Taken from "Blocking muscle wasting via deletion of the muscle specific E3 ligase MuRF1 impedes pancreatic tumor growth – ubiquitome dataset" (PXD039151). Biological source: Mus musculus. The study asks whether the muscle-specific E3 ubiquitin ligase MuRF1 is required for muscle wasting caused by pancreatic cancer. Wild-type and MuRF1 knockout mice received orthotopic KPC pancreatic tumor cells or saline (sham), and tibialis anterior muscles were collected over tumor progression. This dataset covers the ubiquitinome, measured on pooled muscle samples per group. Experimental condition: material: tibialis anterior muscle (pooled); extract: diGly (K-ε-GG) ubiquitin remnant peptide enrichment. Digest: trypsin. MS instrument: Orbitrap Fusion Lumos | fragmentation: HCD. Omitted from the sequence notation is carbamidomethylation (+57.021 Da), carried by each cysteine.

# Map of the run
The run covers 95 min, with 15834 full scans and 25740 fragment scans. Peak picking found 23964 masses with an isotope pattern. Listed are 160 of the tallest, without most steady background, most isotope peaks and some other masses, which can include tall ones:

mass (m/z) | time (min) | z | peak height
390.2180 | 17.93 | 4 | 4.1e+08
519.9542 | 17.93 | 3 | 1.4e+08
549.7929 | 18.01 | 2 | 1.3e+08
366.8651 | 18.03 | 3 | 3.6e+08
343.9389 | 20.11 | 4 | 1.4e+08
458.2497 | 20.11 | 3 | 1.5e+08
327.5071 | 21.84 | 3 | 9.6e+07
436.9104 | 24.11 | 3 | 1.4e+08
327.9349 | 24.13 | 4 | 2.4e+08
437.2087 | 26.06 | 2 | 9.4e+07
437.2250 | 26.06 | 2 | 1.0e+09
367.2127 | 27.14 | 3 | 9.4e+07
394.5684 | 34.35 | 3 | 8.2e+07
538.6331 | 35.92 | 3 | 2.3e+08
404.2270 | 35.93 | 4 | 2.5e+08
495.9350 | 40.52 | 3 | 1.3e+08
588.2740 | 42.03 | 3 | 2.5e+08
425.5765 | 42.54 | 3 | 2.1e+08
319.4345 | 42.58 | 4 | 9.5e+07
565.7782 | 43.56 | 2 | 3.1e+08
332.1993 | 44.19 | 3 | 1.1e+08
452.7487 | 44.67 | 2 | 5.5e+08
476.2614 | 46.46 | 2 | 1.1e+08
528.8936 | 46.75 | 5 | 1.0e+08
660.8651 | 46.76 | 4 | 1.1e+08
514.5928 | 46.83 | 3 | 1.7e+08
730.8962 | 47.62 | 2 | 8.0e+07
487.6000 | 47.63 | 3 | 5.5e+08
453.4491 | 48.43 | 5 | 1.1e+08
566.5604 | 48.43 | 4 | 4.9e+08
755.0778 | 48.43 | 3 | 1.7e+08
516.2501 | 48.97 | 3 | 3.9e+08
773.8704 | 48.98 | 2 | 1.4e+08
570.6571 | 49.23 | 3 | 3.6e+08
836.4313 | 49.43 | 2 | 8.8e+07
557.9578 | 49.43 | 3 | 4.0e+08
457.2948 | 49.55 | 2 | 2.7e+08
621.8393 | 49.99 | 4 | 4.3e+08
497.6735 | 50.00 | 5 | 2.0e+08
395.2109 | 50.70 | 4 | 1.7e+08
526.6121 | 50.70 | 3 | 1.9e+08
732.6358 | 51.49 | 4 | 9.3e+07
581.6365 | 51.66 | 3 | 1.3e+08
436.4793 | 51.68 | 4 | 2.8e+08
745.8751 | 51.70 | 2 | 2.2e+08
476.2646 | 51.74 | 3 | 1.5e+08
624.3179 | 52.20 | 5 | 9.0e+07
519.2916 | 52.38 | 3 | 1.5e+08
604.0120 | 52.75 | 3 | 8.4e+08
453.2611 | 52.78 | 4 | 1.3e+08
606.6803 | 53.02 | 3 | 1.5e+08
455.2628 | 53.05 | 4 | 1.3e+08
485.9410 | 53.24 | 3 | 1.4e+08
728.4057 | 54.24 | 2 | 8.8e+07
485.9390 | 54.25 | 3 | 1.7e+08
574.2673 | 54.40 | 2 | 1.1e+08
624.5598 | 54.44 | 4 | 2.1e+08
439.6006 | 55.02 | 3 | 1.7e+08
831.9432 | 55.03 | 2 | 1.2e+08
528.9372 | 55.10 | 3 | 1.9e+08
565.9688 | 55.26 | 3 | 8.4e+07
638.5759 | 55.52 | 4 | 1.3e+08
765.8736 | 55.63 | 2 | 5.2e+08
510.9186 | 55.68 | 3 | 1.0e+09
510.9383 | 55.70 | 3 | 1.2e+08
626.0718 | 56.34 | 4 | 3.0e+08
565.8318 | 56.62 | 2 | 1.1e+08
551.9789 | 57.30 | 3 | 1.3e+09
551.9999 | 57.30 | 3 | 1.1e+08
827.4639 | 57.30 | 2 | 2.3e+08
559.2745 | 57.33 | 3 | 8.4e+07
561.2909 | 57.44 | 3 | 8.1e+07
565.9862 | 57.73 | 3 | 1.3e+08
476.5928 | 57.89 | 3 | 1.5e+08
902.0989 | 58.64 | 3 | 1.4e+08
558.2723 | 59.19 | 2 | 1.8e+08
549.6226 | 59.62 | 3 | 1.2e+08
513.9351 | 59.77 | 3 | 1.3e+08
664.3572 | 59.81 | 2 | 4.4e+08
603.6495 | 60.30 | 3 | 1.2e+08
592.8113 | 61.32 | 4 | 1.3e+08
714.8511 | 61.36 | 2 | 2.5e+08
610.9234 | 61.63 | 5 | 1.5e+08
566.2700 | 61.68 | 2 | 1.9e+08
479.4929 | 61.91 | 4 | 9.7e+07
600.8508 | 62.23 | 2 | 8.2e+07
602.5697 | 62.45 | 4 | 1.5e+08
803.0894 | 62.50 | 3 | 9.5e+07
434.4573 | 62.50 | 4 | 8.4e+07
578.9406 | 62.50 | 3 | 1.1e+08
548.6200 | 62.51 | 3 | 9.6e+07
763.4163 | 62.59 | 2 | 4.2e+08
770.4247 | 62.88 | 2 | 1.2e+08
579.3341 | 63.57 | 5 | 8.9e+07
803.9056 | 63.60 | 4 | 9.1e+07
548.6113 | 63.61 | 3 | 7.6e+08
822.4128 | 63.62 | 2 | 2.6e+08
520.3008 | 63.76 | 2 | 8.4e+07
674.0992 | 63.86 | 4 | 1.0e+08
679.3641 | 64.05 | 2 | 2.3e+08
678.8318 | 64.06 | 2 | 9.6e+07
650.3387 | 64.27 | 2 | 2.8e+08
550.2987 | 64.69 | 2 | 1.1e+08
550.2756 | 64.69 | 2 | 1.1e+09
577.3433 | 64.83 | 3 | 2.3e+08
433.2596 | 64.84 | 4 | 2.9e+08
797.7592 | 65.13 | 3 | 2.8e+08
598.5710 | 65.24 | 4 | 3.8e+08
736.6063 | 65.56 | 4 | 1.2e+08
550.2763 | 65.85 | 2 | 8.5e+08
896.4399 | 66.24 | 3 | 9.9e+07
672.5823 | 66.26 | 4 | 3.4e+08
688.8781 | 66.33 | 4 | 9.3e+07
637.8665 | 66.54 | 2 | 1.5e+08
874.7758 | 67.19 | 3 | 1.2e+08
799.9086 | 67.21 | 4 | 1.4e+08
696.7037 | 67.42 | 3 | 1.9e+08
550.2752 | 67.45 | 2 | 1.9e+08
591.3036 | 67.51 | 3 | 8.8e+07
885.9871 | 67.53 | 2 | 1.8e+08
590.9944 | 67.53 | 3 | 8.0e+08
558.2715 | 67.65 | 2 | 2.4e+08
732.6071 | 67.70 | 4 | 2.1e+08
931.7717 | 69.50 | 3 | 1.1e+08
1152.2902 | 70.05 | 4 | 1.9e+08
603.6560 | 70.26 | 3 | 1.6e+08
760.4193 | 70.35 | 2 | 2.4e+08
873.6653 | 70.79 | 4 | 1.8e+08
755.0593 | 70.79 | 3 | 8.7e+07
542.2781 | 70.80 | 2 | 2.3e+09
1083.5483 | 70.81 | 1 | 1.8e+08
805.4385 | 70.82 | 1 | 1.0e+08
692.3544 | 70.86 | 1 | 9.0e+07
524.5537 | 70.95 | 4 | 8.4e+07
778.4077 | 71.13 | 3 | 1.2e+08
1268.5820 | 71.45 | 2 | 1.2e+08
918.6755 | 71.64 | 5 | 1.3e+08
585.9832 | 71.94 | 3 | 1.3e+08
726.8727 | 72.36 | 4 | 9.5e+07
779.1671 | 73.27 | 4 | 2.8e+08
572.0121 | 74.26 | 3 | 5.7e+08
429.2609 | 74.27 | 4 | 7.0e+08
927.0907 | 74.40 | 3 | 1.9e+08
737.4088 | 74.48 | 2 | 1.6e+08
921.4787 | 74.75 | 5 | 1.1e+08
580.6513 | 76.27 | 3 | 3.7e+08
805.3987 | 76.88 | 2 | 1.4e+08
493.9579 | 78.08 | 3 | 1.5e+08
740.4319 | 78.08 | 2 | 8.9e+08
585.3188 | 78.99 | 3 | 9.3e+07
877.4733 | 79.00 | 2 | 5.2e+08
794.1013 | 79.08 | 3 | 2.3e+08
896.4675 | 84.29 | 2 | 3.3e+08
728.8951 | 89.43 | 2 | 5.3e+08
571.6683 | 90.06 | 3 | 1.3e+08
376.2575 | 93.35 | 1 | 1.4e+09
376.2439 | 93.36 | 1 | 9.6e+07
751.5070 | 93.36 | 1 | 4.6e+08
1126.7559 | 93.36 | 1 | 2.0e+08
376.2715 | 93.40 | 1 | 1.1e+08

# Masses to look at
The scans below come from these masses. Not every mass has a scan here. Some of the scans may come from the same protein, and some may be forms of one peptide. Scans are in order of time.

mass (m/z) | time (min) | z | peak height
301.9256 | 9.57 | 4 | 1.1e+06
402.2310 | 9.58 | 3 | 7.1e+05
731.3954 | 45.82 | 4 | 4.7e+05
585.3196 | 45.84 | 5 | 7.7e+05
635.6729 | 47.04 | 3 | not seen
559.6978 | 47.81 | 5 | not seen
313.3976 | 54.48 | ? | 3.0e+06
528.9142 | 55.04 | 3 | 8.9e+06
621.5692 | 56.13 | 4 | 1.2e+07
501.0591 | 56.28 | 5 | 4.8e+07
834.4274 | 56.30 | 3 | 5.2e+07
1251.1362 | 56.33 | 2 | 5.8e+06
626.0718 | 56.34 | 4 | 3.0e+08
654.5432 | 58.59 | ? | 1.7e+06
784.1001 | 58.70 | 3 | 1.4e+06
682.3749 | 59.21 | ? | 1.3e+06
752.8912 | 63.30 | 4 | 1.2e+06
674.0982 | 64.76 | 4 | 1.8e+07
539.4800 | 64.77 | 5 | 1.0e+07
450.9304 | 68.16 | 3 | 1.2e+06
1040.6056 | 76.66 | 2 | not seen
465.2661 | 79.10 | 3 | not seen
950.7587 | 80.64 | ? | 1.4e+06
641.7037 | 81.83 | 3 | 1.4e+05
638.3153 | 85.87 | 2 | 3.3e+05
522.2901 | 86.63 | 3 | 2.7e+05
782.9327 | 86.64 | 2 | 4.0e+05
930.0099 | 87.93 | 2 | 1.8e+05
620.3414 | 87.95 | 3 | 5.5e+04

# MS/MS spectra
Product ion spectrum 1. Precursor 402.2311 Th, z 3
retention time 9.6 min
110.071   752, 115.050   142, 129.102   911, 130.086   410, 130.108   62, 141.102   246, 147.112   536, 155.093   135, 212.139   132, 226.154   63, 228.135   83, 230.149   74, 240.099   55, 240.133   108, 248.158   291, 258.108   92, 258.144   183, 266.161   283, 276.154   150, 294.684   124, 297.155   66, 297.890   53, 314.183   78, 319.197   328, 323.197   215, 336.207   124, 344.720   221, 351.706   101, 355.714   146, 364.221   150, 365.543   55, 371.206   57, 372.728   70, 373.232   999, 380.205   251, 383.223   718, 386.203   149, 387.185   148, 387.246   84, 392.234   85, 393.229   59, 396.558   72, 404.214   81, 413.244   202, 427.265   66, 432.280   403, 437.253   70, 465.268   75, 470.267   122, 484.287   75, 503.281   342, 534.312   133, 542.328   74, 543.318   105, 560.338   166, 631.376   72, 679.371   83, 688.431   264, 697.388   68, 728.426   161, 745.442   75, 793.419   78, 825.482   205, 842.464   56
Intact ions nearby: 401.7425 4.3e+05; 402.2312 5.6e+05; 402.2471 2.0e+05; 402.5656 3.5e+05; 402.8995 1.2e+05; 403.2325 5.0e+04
Top candidate: HK(+114.04)PPKVQEK
Assignment confidence: 0.99
Other contenders: nothing close
Source protein: Alpha-actinin-2 (Actn2, Q9JI91) (or a close relative)
Fragment matches:
110.071	Imm-H
129.102	y1-H2O
130.086	y1-NH3
147.112	y1
258.144	y2-H2O
276.154	y2
351.706	b5++
355.714	y6-H2O++
380.205	b2
386.203	y3-H2O
387.185	y3-NH3
392.234	b6-H2O++
396.558	precursor-NH3+++
404.214	y3
413.244	y7++
465.268	b7++
503.281	y4
534.312	y8++
631.376	y5
679.371	int PPKVQE
728.426	y6
825.482	y7

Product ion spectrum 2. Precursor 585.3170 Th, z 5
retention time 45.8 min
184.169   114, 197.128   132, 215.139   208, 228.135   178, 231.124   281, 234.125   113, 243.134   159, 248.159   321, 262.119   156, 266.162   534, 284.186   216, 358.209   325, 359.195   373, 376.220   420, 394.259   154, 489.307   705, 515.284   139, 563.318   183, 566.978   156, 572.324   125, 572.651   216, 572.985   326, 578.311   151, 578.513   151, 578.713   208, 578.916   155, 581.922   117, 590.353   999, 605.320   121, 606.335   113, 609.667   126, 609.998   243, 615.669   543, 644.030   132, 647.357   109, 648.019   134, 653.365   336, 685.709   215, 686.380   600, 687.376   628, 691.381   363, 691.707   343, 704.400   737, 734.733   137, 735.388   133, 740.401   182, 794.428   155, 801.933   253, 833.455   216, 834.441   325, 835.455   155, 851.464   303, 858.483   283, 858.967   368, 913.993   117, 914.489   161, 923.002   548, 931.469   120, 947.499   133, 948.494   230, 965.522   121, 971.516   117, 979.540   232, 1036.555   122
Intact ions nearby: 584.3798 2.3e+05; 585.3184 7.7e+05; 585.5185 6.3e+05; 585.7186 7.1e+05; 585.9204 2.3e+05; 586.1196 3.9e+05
Top candidate: KHKPPKVQEK(+114.04)CQLEINFNTLQTK
Assignment confidence: 0.65
Other contenders: KHKPPK(+114.04)VQEKCQLEINFNTLQTK (0.30)
Source protein: Alpha-actinin-2 (Actn2, Q9JI91)
Fragment matches for the leading candidate:
197.128	int TL-H2O
215.139	int TL
228.135	int VQ
234.125	int NF-CO
243.134	int LE
248.159	y2
262.119	int NF
266.162	b2
358.209	b9+++
359.195	y3-NH3
376.220	y3
394.259	b3
489.307	y4
572.651	b13+++
572.985	b13+++ 13C
581.922	precursor-NH3^5
590.353	y5
615.669	b14+++
653.365	b15+++
686.380	y6-H2O
687.376	y6-NH3
691.381	b16+++
704.400	y6
740.401	b17+++
801.933	b12++
833.455	y7-H2O
834.441	y7-NH3
851.464	y7
858.483	b13++
913.993	b14-H2O++
914.489	b14-NH3++
923.002	b14++
947.499	y8-H2O
948.494	y8-NH3
965.522	y8
979.540	b15++
1036.555	b16++

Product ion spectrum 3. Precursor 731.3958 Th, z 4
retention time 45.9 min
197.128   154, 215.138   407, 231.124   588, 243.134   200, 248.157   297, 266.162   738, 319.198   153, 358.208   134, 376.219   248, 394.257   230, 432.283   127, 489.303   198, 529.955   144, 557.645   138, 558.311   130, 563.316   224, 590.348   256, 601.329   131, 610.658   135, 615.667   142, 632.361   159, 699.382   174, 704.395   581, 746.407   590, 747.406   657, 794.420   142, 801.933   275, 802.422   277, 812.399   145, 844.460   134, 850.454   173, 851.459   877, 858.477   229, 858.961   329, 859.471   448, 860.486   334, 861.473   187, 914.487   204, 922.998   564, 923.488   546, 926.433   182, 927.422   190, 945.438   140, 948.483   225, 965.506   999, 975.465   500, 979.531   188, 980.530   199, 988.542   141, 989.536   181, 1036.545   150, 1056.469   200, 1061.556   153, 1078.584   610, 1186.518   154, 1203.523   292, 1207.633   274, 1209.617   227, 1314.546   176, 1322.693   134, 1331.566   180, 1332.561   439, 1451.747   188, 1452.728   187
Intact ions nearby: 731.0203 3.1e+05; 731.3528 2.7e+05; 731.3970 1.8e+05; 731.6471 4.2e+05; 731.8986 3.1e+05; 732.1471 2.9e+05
Top candidate: KHKPPKVQEK(+114.04)CQLEINFNTLQTK
Assignment confidence: 0.65
Other contenders: KHKPPK(+114.04)VQEKCQLEINFNTLQTK (0.30)
Source protein: Alpha-actinin-2 (Actn2, Q9JI91)
Fragment matches for the leading candidate:
197.128	int TL-H2O
215.138	int TL
248.157	y2
266.162	b2
358.208	b9+++
376.219	y3
394.257	b3
489.303	y4
590.348	y5
615.667	b14+++
704.395	y6
801.933	b12++
851.459	y7
858.477	b13++
914.487	b14-NH3++
922.998	b14++
948.483	y8-NH3
965.506	y8
979.531	b15++
1036.545	b16++
1061.556	y9-NH3
1078.584	y9
1207.633	y10
Likely also present: ELTERAEDEEEINAELTAK [z=3] - b2 243.134, y3 319.198, y4 432.283, y6 632.361, y7 746.407, b11 1331.566

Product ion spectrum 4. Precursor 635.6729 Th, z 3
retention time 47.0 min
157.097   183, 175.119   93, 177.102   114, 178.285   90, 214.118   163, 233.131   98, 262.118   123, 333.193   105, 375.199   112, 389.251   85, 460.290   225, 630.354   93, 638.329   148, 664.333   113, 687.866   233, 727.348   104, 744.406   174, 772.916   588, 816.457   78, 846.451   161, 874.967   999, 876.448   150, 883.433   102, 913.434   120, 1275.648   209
Top candidate: GVGFGLVDSEKDAAVAK(+114.04)K
Assignment confidence: 0.85
Other contenders: GVGFGLVDSEKDAAVAKK(+114.04) (0.10)
Source protein: Calsequestrin-1 (Casq1, O09165)
Fragment matches for the leading candidate:
157.097	b2
214.118	b3
262.118	int GFG
375.199	int GFGL
389.251	y2
460.290	y3
630.354	b7
638.329	y11++
687.866	y12++
744.406	y13++
772.916	y14++
816.457	y7
846.451	y15++
874.967	y16++
1275.648	y11

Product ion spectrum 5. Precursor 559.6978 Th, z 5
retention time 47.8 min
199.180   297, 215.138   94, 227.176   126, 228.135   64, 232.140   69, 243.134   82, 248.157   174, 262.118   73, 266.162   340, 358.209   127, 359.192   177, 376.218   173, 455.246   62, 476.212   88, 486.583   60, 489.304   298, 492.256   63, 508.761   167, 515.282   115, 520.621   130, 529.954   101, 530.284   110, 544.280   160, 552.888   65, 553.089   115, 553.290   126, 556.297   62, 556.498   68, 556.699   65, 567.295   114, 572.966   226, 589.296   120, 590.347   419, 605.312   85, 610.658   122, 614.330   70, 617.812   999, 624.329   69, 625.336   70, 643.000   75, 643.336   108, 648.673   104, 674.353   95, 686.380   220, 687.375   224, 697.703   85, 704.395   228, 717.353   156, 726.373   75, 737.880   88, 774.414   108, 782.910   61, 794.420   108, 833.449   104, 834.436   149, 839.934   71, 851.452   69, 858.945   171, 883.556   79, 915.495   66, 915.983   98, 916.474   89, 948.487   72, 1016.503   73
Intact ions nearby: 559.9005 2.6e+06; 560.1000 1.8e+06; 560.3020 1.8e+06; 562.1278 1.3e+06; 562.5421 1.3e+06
Top candidate: HKPPKVQEK(+114.04)CQLEINFNTLQTK
Assignment confidence: 0.65
Other contenders: HKPPK(+114.04)VQEKCQLEINFNTLQTK (0.30)
Source protein: Alpha-actinin-2 (Actn2, Q9JI91) (or a close relative)
Fragment matches for the leading candidate:
215.138	int TL
228.135	int VQ
243.134	int LE
248.157	y2
262.118	int NF
266.162	b2
358.209	y3-H2O
359.192	y3-NH3
376.218	y3
489.304	y4
492.256	b11+++
529.954	b12+++
530.284	b12+++ 13C
556.297	precursor-NH3^5
556.498	precursor-NH3^5 13C
556.699	precursor-NH3^5 13C2
572.966	b13+++
590.347	y5
610.658	b14+++
648.673	b15+++
686.380	y6-H2O
687.375	y6-NH3
697.703	b16+++
704.395	y6
737.880	b11++
794.420	b12++
833.449	y7-H2O
834.436	y7-NH3
851.452	y7
858.945	b13++
915.495	b14++
948.487	y8-NH3

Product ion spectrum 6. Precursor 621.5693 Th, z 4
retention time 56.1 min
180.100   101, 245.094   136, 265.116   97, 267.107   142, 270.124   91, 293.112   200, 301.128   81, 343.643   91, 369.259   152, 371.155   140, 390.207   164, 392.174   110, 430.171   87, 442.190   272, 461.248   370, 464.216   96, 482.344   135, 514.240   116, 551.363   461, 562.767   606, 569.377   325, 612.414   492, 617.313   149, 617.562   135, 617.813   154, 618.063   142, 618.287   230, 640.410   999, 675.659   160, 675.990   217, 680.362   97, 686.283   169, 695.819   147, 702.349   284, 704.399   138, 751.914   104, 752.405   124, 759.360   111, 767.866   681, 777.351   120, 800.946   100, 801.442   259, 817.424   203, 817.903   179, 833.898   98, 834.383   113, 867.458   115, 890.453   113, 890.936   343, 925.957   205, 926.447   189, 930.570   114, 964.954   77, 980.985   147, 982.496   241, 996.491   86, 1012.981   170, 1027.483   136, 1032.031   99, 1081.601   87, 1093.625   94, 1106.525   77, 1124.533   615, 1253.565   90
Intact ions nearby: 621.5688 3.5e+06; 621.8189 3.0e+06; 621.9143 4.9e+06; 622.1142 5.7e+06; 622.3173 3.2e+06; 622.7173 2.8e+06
Top candidate: KYEVLALLYHEPPED(-18.01)DKASQR
Assignment confidence: 0.55
Other contenders: KYEVLALLYHEPPE(-18.01)DDKASQR (0.20); KYEVLALLYHEPPEDD(-18.01)KASQR (0.15)
Source protein: Calsequestrin-1 (Casq1, O09165)
Fragment matches for the leading candidate:
390.207	y3
430.171	int YHE
461.248	y4
464.216	y12+++
514.240	y9++
562.767	y10++
617.313	precursor-NH3++++
617.562	precursor-NH3++++ 13C
617.813	precursor-NH3++++ 13C2
618.063	precursor-NH3++++ 13C3
618.287	y11-H2O++
680.362	b11++
695.819	y12++
704.399	b6
777.351	y13++
833.898	y14++
890.453	b15++
925.957	y16++
930.570	b8
982.496	y17++
1027.483	y9
1032.031	y18++
1093.625	b9
1106.525	y10-H2O
1124.533	y10
1253.565	y11

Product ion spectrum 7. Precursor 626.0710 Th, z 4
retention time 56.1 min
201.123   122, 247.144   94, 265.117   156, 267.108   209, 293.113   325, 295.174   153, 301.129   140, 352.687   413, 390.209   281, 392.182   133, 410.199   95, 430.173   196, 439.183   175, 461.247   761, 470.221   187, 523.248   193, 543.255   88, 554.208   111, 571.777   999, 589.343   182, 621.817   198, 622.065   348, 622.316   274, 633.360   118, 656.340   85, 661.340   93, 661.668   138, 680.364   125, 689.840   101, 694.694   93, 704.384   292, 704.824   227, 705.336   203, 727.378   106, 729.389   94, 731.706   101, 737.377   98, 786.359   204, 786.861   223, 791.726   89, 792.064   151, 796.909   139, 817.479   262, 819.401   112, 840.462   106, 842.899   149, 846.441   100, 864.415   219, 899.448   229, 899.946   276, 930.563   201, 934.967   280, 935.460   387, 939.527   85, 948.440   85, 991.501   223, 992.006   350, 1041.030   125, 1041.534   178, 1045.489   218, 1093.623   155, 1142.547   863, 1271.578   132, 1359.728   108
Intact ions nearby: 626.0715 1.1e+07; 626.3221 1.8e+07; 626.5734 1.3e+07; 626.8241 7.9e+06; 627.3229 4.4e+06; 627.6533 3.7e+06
Top candidate: KYEVLALLYHEPPEDDKASQR
Assignment confidence: 0.99
Other contenders: nothing close
Source protein: Calsequestrin-1 (Casq1, O09165)
Fragment matches:
265.117	int YE-CO
267.108	int HE
293.113	int YE
295.174	y5++
301.129	int YH
352.687	y6++
390.209	y3
392.182	int YEV
410.199	y7++
430.173	int YHE
439.183	int PPED
461.247	y4
470.221	y12+++
523.248	y9++
543.255	int LYHE
554.208	int PPEDD
571.777	y10++
589.343	y5
621.817	precursor-NH3++++
622.065	precursor-NH3++++ 13C
622.316	precursor-NH3++++ 13C2
633.360	b5
661.340	y17+++
680.364	b11++
704.384	b6
704.824	y12++
737.377	y19+++
786.359	y13++
786.861	y13++ 13C
791.726	y20+++
792.064	y20+++ 13C
817.479	b7
819.401	y7
842.899	y14++
899.448	b15++
899.946	b15++ 13C
930.563	b8
934.967	y16++
948.440	y8
991.501	y17++
992.006	y17++ 13C
1041.030	y18++
1041.534	y18++ 13C
1045.489	y9
1093.623	b9
1142.547	y10
1271.578	y11
1359.728	b11

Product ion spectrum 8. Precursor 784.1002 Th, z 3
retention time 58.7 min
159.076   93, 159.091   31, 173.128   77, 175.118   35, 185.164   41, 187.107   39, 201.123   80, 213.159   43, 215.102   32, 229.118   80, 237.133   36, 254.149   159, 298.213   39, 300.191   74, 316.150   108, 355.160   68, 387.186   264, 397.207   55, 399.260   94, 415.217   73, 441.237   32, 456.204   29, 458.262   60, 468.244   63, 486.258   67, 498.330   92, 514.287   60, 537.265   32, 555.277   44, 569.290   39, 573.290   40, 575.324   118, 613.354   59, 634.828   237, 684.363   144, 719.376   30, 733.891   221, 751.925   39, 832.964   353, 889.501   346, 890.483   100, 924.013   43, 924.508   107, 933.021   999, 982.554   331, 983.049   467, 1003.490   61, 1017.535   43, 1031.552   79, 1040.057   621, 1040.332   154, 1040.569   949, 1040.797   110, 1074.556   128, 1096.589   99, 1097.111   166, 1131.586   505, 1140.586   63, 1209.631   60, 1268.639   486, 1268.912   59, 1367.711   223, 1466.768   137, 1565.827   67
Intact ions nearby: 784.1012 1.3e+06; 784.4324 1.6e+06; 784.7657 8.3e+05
Top candidate: ASIDVSLVVVVHGGGASNISANRK
Assignment confidence: 0.99
Other contenders: nothing close
Source protein: Isoaspartyl peptidase/L-asparaginase (Asrgl1, Q8C0M9)
Fragment matches:
159.076	b2
173.128	int SI-CO
185.164	int LV-CO
187.107	int VS
201.123	int SI
213.159	int LV
215.102	int DV
229.118	int ID
237.133	int VH
254.149	b3-H2O
298.213	int VVV
300.191	int VSL
316.150	int SID
387.186	b4
399.260	int VSLV
415.217	int SIDV
458.262	a5
468.244	b5-H2O
486.258	b5
555.277	b6-H2O
573.290	b6
575.324	y5
634.828	y13++
684.363	y14++
733.891	y15++
832.964	y17++
889.501	y8
924.013	y19-H2O++
924.508	y19-NH3++
933.021	y19++
982.554	y20++
983.049	y20++ 13C
1017.535	y10
1031.552	y21-NH3++
1040.057	y21++
1074.556	y11
1131.586	y12
1268.639	y13
1367.711	y14
1466.768	y15
1565.827	y16

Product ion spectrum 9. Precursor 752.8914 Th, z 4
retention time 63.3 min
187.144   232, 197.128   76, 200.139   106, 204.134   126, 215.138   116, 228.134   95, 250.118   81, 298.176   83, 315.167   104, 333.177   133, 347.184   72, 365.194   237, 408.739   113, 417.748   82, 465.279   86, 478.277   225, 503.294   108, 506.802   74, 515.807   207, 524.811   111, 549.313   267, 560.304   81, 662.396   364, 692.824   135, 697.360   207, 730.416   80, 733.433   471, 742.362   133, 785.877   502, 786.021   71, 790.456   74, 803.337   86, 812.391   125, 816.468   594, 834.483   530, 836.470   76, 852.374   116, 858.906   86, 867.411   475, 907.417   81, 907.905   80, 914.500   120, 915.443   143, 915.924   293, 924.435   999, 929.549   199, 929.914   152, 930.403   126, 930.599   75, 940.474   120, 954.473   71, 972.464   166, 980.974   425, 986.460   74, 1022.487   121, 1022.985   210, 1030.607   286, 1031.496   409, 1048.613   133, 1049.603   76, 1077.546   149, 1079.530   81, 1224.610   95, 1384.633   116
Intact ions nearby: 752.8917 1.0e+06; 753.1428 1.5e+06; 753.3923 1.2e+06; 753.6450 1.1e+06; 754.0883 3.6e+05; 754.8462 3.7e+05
Top candidate: NIHIALATLTLNYSVCFHKDHNIEGK
Assignment confidence: 0.99
Other contenders: nothing close
Source protein: Phospholipase A-2-activating protein (Plaa, P27612)
Fragment matches:
187.144	int TL-CO
197.128	int TL-H2O
200.139	a2
204.134	y2
215.138	int TL
228.134	b2
315.167	y3-H2O
333.177	y3
347.184	b3-H2O
365.194	b3
408.739	b8-H2O++
417.748	b8++
465.279	b9-H2O++
478.277	b4
515.807	b10-H2O++
524.811	b10++
549.313	b5
560.304	y5
662.396	b6
692.824	y11++
697.360	y6
733.433	b7
742.362	y12++
785.877	y13++
812.391	y7
816.468	b8-H2O
834.483	b8
858.906	y14-NH3++
867.411	y14++
915.924	y15-NH3++
924.435	y15++
929.549	b9-H2O
940.474	y8
972.464	y16-NH3++
980.974	y16++
1022.487	y17-H2O++
1022.985	y17-NH3++
1030.607	b10-H2O
1031.496	y17++
1048.613	b10
1077.546	y9
1079.530	y18-NH3++
1224.610	y10
1384.633	y11

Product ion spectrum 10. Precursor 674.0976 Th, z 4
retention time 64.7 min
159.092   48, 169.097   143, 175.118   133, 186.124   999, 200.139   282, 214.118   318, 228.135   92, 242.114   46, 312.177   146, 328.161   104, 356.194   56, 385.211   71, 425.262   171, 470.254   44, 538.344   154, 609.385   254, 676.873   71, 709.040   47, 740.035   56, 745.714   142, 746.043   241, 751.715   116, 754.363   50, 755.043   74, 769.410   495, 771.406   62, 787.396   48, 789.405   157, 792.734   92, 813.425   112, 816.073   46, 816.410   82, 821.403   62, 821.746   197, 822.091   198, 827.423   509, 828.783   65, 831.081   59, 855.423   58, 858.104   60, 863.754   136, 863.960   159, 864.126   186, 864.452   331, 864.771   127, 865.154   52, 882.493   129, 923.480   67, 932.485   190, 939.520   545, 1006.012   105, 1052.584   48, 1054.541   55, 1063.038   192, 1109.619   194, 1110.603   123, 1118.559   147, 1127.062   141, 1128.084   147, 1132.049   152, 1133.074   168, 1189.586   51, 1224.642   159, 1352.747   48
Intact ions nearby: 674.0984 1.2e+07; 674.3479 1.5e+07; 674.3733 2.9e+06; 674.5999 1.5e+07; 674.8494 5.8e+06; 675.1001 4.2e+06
Top candidate: NVNIQNFHTSWKDGLGLCALIHR
Assignment confidence: 0.99
Other contenders: nothing close
Source protein: Alpha-actinin-2 (Actn2, Q9JI91)
Fragment matches:
159.092	Imm-W
175.118	y1
186.124	a2
200.139	int NI-CO
214.118	b2
228.135	int NI
312.177	y2
328.161	b3
356.194	int NIQ
385.211	y6++
425.262	y3
538.344	y4
609.385	y5
676.873	y12++
709.040	y18+++
751.715	y19+++
769.410	y6
789.405	y20+++
813.425	y14++
821.403	b14++
827.423	y21+++
863.960	y15++
882.493	y7
923.480	y16-H2O++
932.485	y16++
939.520	y8
1006.012	y17++
1052.584	y9
1054.541	y18-NH3++
1063.038	y18++
1109.619	y10
1118.559	y19-NH3++
1127.062	y19++
1224.642	y11
1352.747	y12

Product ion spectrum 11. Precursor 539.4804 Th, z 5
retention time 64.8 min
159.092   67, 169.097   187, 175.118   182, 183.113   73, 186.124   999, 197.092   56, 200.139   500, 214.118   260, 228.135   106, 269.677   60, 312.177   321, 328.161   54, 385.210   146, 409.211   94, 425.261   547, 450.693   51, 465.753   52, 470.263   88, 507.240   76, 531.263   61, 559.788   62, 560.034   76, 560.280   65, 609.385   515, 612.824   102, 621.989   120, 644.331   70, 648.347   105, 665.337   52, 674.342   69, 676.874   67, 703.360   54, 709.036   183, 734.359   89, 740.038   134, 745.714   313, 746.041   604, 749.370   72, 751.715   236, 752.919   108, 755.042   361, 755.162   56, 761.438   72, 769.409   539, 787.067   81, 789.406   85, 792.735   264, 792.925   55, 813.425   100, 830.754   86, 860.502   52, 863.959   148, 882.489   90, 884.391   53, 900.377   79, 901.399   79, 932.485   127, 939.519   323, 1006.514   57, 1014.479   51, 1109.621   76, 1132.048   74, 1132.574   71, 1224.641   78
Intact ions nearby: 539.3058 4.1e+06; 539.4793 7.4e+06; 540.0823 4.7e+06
The same neutral mass as scan 10, in a different charge state and at about the same time. Recurring here: that scan's y11, y12++, y14++, y15++, y16++, y18+++, y19+++ and y20+++.
Top candidate: NVNIQNFHTSWKDGLGLCALIHR
Assignment confidence: 0.99
Other contenders: nothing close
Source protein: Alpha-actinin-2 (Actn2, Q9JI91)
Fragment matches:
159.092	Imm-W
175.118	y1
186.124	a2
197.092	b2-NH3
200.139	int NI-CO
214.118	b2
228.135	int NI
269.677	y4++
312.177	y2
328.161	b3
385.210	y6++
425.261	y3
470.263	y8++
609.385	y5
612.824	y11++
621.989	y16+++
665.337	b6-H2O
676.874	y12++
709.036	y18+++
751.715	y19+++
769.409	y6
789.406	y20+++
813.425	y14++
863.959	y15++
882.489	y7
932.485	y16++
939.519	y8
1109.621	y10
1224.641	y11

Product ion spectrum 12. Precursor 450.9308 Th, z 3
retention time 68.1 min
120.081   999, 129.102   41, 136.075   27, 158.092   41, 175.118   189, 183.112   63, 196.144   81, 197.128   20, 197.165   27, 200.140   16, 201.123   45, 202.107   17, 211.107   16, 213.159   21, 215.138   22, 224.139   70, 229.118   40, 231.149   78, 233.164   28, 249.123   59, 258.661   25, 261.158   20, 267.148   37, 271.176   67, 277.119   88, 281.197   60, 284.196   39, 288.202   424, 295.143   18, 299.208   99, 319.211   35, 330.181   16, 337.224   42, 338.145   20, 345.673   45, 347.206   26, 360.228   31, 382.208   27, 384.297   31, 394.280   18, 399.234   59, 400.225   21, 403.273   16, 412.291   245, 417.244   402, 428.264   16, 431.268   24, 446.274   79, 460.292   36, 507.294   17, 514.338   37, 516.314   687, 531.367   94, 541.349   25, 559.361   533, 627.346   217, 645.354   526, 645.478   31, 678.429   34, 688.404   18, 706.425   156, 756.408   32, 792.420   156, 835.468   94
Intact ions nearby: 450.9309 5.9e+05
Top candidate: KAVLFFEVEIR
Assignment confidence: 0.99
Other contenders: nothing close
Source protein: Very-long-chain enoyl-CoA reductase (Tecr, A0A5F8MQC8)
Fragment matches:
120.081	Imm-F
158.092	y1-NH3
175.118	y1
183.112	b2-NH3
200.140	b2
201.123	int EV-CO
211.107	int EV-H2O
213.159	int VL
229.118	int EV
233.164	int LF-CO
249.123	int FE-CO
258.661	y4++
261.158	int LF
267.148	int FF-CO
271.176	y2-NH3
277.119	int FE
281.197	b3-H2O
284.196	int AVL
288.202	y2
295.143	int FF
299.208	b3
360.228	int VLF
384.297	a4
394.280	b4-H2O
399.234	y3-H2O
412.291	b4
417.244	y3
507.294	int VLFF
516.314	y4
531.367	a5
541.349	b5-H2O
559.361	b5
627.346	y5-H2O
645.354	y5
678.429	a6
706.425	b6
792.420	y6
835.468	b7

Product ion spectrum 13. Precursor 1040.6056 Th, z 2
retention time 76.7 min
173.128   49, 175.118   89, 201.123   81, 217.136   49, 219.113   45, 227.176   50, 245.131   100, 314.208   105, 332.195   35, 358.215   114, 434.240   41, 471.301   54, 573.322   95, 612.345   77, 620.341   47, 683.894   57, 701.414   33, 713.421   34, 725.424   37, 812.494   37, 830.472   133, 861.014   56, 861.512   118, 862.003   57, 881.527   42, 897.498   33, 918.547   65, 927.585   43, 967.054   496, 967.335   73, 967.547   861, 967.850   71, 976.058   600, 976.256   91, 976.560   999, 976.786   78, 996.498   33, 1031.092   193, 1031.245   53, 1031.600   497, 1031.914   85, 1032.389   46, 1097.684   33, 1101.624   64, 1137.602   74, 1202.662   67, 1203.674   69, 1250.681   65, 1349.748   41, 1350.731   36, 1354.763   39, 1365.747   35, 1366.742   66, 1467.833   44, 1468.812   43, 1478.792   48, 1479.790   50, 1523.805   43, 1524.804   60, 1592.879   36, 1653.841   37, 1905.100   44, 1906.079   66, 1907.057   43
Top candidate: LMLLLEVISGERLPRPDK isolated at M+1
Assignment confidence: 0.70
Other contenders: LMLLLEVISGERLPKPDR isolated at M+1 (0.15)
Source protein: Alpha-actinin-3 (Actn3, O88990), if the peptide is right
Fragment matches for the leading candidate:
217.136	a2
245.131	b2
358.215	b3
471.301	b4
612.345	y5
683.894	y12++
713.421	b6
725.424	y6
812.494	b7
861.014	b15++
861.512	y15++
881.527	y7
967.054	b17++
967.547	b17++ 13C
1031.092	precursor-H2O++
1031.600	precursor-NH3++
1137.602	y10-NH3
1250.681	y11-NH3
1349.748	y12-NH3
1354.763	b12
1467.833	b13
1478.792	y13-NH3
1479.790	y13-NH3 13C

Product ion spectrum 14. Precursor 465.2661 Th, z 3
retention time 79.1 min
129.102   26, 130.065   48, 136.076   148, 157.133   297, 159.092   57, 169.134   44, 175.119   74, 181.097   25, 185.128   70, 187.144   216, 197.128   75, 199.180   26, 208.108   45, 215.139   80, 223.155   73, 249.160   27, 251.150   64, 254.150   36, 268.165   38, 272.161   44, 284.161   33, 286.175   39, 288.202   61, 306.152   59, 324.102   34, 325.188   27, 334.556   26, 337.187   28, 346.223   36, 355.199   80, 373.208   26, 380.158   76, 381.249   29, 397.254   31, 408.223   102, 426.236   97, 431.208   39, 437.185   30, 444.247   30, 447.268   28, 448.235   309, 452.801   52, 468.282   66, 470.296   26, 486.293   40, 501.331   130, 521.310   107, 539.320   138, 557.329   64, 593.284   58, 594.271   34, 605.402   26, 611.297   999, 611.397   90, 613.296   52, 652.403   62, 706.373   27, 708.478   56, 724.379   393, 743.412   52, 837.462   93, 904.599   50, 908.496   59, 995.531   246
Top candidate: AITLSALIYCLR
Assignment confidence: 0.99
Other contenders: nothing close
Source protein: 5-oxoprolinase (Oplah, Q8K010)
Fragment matches:
136.076	Imm-Y
157.133	a2
175.119	y1
185.128	b2
187.144	int IT-CO
197.128	int IT-H2O
215.139	int IT
254.150	int LSA-H2O
268.165	b3-H2O
272.161	int LSA
286.175	b3
288.202	y2
306.152	y4++
324.102	int YC
373.208	int TLSA
381.249	b4-H2O
431.208	y3-NH3
437.185	int IYC
448.235	y3
468.282	b5-H2O
486.293	b5
539.320	b6-H2O
557.329	b6
593.284	y4-H2O
594.271	y4-NH3
611.297	y4
652.403	b7-H2O
724.379	y5
837.462	y6
908.496	y7
995.531	y8

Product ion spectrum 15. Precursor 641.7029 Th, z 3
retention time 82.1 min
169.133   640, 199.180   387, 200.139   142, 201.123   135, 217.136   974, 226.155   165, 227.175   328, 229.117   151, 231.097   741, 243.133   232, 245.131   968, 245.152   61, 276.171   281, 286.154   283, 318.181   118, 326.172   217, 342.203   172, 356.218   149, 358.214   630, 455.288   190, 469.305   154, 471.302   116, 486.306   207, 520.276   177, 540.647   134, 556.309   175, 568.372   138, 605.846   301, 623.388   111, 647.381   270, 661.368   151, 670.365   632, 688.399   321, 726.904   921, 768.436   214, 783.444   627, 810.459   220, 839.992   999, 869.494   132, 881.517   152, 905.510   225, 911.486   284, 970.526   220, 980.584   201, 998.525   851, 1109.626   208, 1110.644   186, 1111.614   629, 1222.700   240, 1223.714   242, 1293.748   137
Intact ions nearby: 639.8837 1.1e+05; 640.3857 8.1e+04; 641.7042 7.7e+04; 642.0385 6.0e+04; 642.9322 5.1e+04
Top candidate: LMLLLEVISGERLPKPD
Assignment confidence: 0.99
Other contenders: nothing close
Source protein: Alpha-actinin-2 (Actn2, Q9JI91)
Fragment matches:
199.180	int LL-CO
201.123	int IS
217.136	a2
226.155	int PK
227.175	int LL
229.117	int EV
231.097	y2
243.133	int LE
245.131	b2
342.203	int LEV
356.218	int LLE
358.214	b3
455.288	int LLEV
471.302	b4
556.309	y10++
605.846	y11++
661.368	y12-H2O++
670.365	y12++
726.904	y13++
783.444	y14++
839.992	y15++
905.510	y16++
911.486	y8
998.525	y9
1111.614	y10

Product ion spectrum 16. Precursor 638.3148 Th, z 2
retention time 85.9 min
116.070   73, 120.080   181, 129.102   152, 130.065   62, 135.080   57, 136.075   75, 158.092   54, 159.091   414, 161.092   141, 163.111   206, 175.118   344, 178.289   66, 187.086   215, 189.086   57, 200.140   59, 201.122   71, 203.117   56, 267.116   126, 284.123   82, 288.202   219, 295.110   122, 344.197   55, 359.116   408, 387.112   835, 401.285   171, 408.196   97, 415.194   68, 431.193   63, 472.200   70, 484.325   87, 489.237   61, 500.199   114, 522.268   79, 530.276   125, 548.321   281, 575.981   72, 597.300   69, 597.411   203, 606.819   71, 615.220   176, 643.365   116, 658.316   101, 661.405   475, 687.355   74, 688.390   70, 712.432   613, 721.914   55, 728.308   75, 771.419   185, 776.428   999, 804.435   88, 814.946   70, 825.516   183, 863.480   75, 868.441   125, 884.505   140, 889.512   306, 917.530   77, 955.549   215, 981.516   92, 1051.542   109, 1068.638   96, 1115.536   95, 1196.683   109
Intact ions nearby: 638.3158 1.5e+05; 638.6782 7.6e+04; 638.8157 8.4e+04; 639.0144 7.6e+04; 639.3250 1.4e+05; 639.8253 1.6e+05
Top candidate: unknown

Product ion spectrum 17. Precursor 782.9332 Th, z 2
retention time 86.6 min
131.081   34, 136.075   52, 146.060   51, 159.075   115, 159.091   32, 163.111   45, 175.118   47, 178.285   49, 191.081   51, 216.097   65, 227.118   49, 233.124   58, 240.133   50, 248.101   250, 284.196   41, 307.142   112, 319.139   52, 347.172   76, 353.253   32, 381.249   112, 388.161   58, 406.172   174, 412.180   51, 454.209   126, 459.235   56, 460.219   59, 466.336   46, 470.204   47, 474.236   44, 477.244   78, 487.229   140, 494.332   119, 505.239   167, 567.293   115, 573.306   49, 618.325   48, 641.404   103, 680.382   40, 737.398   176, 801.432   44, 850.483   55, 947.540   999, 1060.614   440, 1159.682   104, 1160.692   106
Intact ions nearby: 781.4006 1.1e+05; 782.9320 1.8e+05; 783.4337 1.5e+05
Top candidate: SAGW(+3.99)VIPIGLLFCK
Assignment confidence: 0.90
Other contenders: nothing close
Source protein: Serotransferrin (Tf, Q921I1)
Fragment matches:
131.081	a2
159.075	b2
159.091	Imm-W
216.097	b3
248.101	int GW(+3.99)
284.196	int IGL
307.142	y2
319.139	int AGW(+3.99)
347.172	int GW(+3.99)V
381.249	int IPIG
388.161	b4-H2O
406.172	b4
454.209	y3
477.244	a5
487.229	b5-H2O
494.332	int PIGLL
505.239	b5
567.293	y4
618.325	b6
641.404	int PIGLLF
680.382	y5
737.398	y6
850.483	y7
947.540	y8
1060.614	y9
1159.682	y10
1160.692	y10 13C

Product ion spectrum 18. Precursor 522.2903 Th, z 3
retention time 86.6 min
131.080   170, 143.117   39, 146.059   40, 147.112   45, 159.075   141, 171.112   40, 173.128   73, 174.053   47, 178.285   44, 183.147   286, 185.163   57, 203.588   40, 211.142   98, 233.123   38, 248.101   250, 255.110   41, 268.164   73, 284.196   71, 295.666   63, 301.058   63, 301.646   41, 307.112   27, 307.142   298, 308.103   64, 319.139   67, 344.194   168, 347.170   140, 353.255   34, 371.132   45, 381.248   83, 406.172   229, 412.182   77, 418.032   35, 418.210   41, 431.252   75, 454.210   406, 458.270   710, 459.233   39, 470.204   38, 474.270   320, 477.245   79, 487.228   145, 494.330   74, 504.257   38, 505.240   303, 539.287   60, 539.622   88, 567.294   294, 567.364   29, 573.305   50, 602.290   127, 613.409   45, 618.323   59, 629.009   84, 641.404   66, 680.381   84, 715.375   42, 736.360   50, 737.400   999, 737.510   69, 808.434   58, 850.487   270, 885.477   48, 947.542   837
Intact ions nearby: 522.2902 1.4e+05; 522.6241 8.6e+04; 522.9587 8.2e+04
Same neutral mass as scan 17, in a different charge state and at about the same time. The peaks in common include that scan's b6, y2, y3, y4, y5, y6, y7 and y8.
Top candidate: SAGW(+3.99)VIPIGLLFCK
Assignment confidence: 0.90
Other contenders: nothing close
Source protein: Serotransferrin (Tf, Q921I1)
Fragment matches:
131.080	a2
143.117	int IG-CO
147.112	y1
159.075	b2
171.112	int IG
183.147	int IP-CO
211.142	int IP
248.101	int GW(+3.99)
268.164	int PIG
284.196	int IGL
307.142	y2
308.103	int FC
319.139	int AGW(+3.99)
347.170	int GW(+3.99)V
381.248	int IPIG
406.172	b4
418.210	int AGW(+3.99)V
454.210	y3
474.270	y8++
477.245	a5
487.228	b5-H2O
494.330	int PIGLL
505.240	b5
567.294	y4
618.323	b6
641.404	int PIGLLF
680.381	y5
715.375	b7
737.400	y6
850.487	y7
885.477	b9
947.542	y8

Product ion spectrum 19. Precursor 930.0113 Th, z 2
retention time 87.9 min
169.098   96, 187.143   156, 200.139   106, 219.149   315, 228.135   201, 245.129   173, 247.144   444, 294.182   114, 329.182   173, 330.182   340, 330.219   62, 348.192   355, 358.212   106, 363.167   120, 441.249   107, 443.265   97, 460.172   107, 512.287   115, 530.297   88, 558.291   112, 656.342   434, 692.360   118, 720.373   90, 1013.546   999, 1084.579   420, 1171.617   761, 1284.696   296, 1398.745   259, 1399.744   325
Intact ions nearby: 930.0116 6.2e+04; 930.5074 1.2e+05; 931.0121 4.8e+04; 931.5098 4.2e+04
Top candidate: VFTLNLSAPFISQFFK
Assignment confidence: 0.99
Other contenders: nothing close
Source protein: Adenosine kinase (Adk, P55264)
Fragment matches:
169.098	int AP
200.139	int LN-CO
219.149	a2
228.135	int LN
245.129	int PF
247.144	b2
294.182	y2
329.182	int TLN
330.182	b3-H2O
348.192	b3
358.212	int PFI
363.167	int SQF
441.249	y3
443.265	b4-H2O
558.291	b5-NH3
656.342	y5
720.373	int PFISQF
1013.546	y8
1084.579	y9
1171.617	y10
1284.696	y11
1398.745	y12
1399.744	y12 13C

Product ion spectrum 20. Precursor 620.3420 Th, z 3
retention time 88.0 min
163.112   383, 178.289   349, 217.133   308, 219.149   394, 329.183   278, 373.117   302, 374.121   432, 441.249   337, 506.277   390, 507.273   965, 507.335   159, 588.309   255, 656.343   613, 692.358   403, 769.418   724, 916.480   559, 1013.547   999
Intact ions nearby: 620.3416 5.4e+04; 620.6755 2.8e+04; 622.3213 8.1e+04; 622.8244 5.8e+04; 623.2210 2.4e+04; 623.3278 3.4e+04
Same neutral mass as scan 19, at another charge and at about the same time. Shared peaks include that scan's y3, y5 and y8.
Top candidate: VFTLNLSAPFISQFFK
Assignment confidence: 0.90
Other contenders: nothing close
Source protein: Adenosine kinase (Adk, P55264)
Fragment matches:
219.149	a2
329.183	int TLN
441.249	y3
507.273	y8++
656.343	y5
769.418	y6
916.480	y7
1013.547	y8

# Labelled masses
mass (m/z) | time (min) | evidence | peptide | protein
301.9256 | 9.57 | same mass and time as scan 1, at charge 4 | HK(+114.04)PPKVQEK | Actn2 (or a close relative)
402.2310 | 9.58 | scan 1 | HK(+114.04)PPKVQEK | Actn2 (or a close relative)
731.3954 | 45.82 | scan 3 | KHKPPKVQEK(+114.04)CQLEINFNTLQTK (site uncertain) | Actn2
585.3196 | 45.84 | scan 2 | KHKPPKVQEK(+114.04)CQLEINFNTLQTK (site uncertain) | Actn2
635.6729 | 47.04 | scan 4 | GVGFGLVDSEKDAAVAK(+114.04)K (site uncertain) | Casq1
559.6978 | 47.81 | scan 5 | HKPPKVQEK(+114.04)CQLEINFNTLQTK (site uncertain) | Actn2 (or a close relative)
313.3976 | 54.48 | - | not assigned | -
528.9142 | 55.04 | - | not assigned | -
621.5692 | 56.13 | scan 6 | KYEVLALLYHEPPED(-18.01)DKASQR (site uncertain) | Casq1
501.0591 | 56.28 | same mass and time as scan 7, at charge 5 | KYEVLALLYHEPPEDDKASQR | Casq1
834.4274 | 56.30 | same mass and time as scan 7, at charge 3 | KYEVLALLYHEPPEDDKASQR | Casq1
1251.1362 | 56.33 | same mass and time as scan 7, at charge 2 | KYEVLALLYHEPPEDDKASQR | Casq1
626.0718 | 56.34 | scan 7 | KYEVLALLYHEPPEDDKASQR | Casq1
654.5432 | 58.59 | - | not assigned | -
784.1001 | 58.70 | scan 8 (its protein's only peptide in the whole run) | ASIDVSLVVVVHGGGASNISANRK | Asrgl1 (rests on one peptide)
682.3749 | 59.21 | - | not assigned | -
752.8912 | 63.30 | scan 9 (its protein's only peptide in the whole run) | NIHIALATLTLNYSVCFHKDHNIEGK | Plaa (rests on one peptide)
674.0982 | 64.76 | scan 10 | NVNIQNFHTSWKDGLGLCALIHR | Actn2
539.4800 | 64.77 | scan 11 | NVNIQNFHTSWKDGLGLCALIHR | Actn2
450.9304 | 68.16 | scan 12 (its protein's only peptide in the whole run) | KAVLFFEVEIR | Tecr (rests on one peptide)
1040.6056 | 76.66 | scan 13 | LMLLLEVISGERLPRPDK isolated at M+1 (uncertain) | Actn3, if the peptide is right
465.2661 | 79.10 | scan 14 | AITLSALIYCLR | Oplah
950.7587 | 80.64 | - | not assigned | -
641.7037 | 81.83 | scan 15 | LMLLLEVISGERLPKPD | Actn2
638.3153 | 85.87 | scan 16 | not assigned | -
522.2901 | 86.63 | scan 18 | SAGW(+3.99)VIPIGLLFCK | Tf
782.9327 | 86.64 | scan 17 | SAGW(+3.99)VIPIGLLFCK | Tf
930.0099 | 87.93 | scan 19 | VFTLNLSAPFISQFFK | Adk
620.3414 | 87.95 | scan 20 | VFTLNLSAPFISQFFK | Adk

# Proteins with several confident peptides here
- Scans 1, 2, 3, 5, 10, 11 and 15: 5 peptides of Alpha-actinin-2 (Actn2, Q9JI91). These scans cover residues 72-88, 170-192 and 329-351 of its 894 residues. 2 of the peptides could also come from a close relative.
- Scans 4, 6 and 7: 2 peptides of Calsequestrin-1 (Casq1, O09165). These scans cover residues 63-83 and 103-120 of its 405 residues.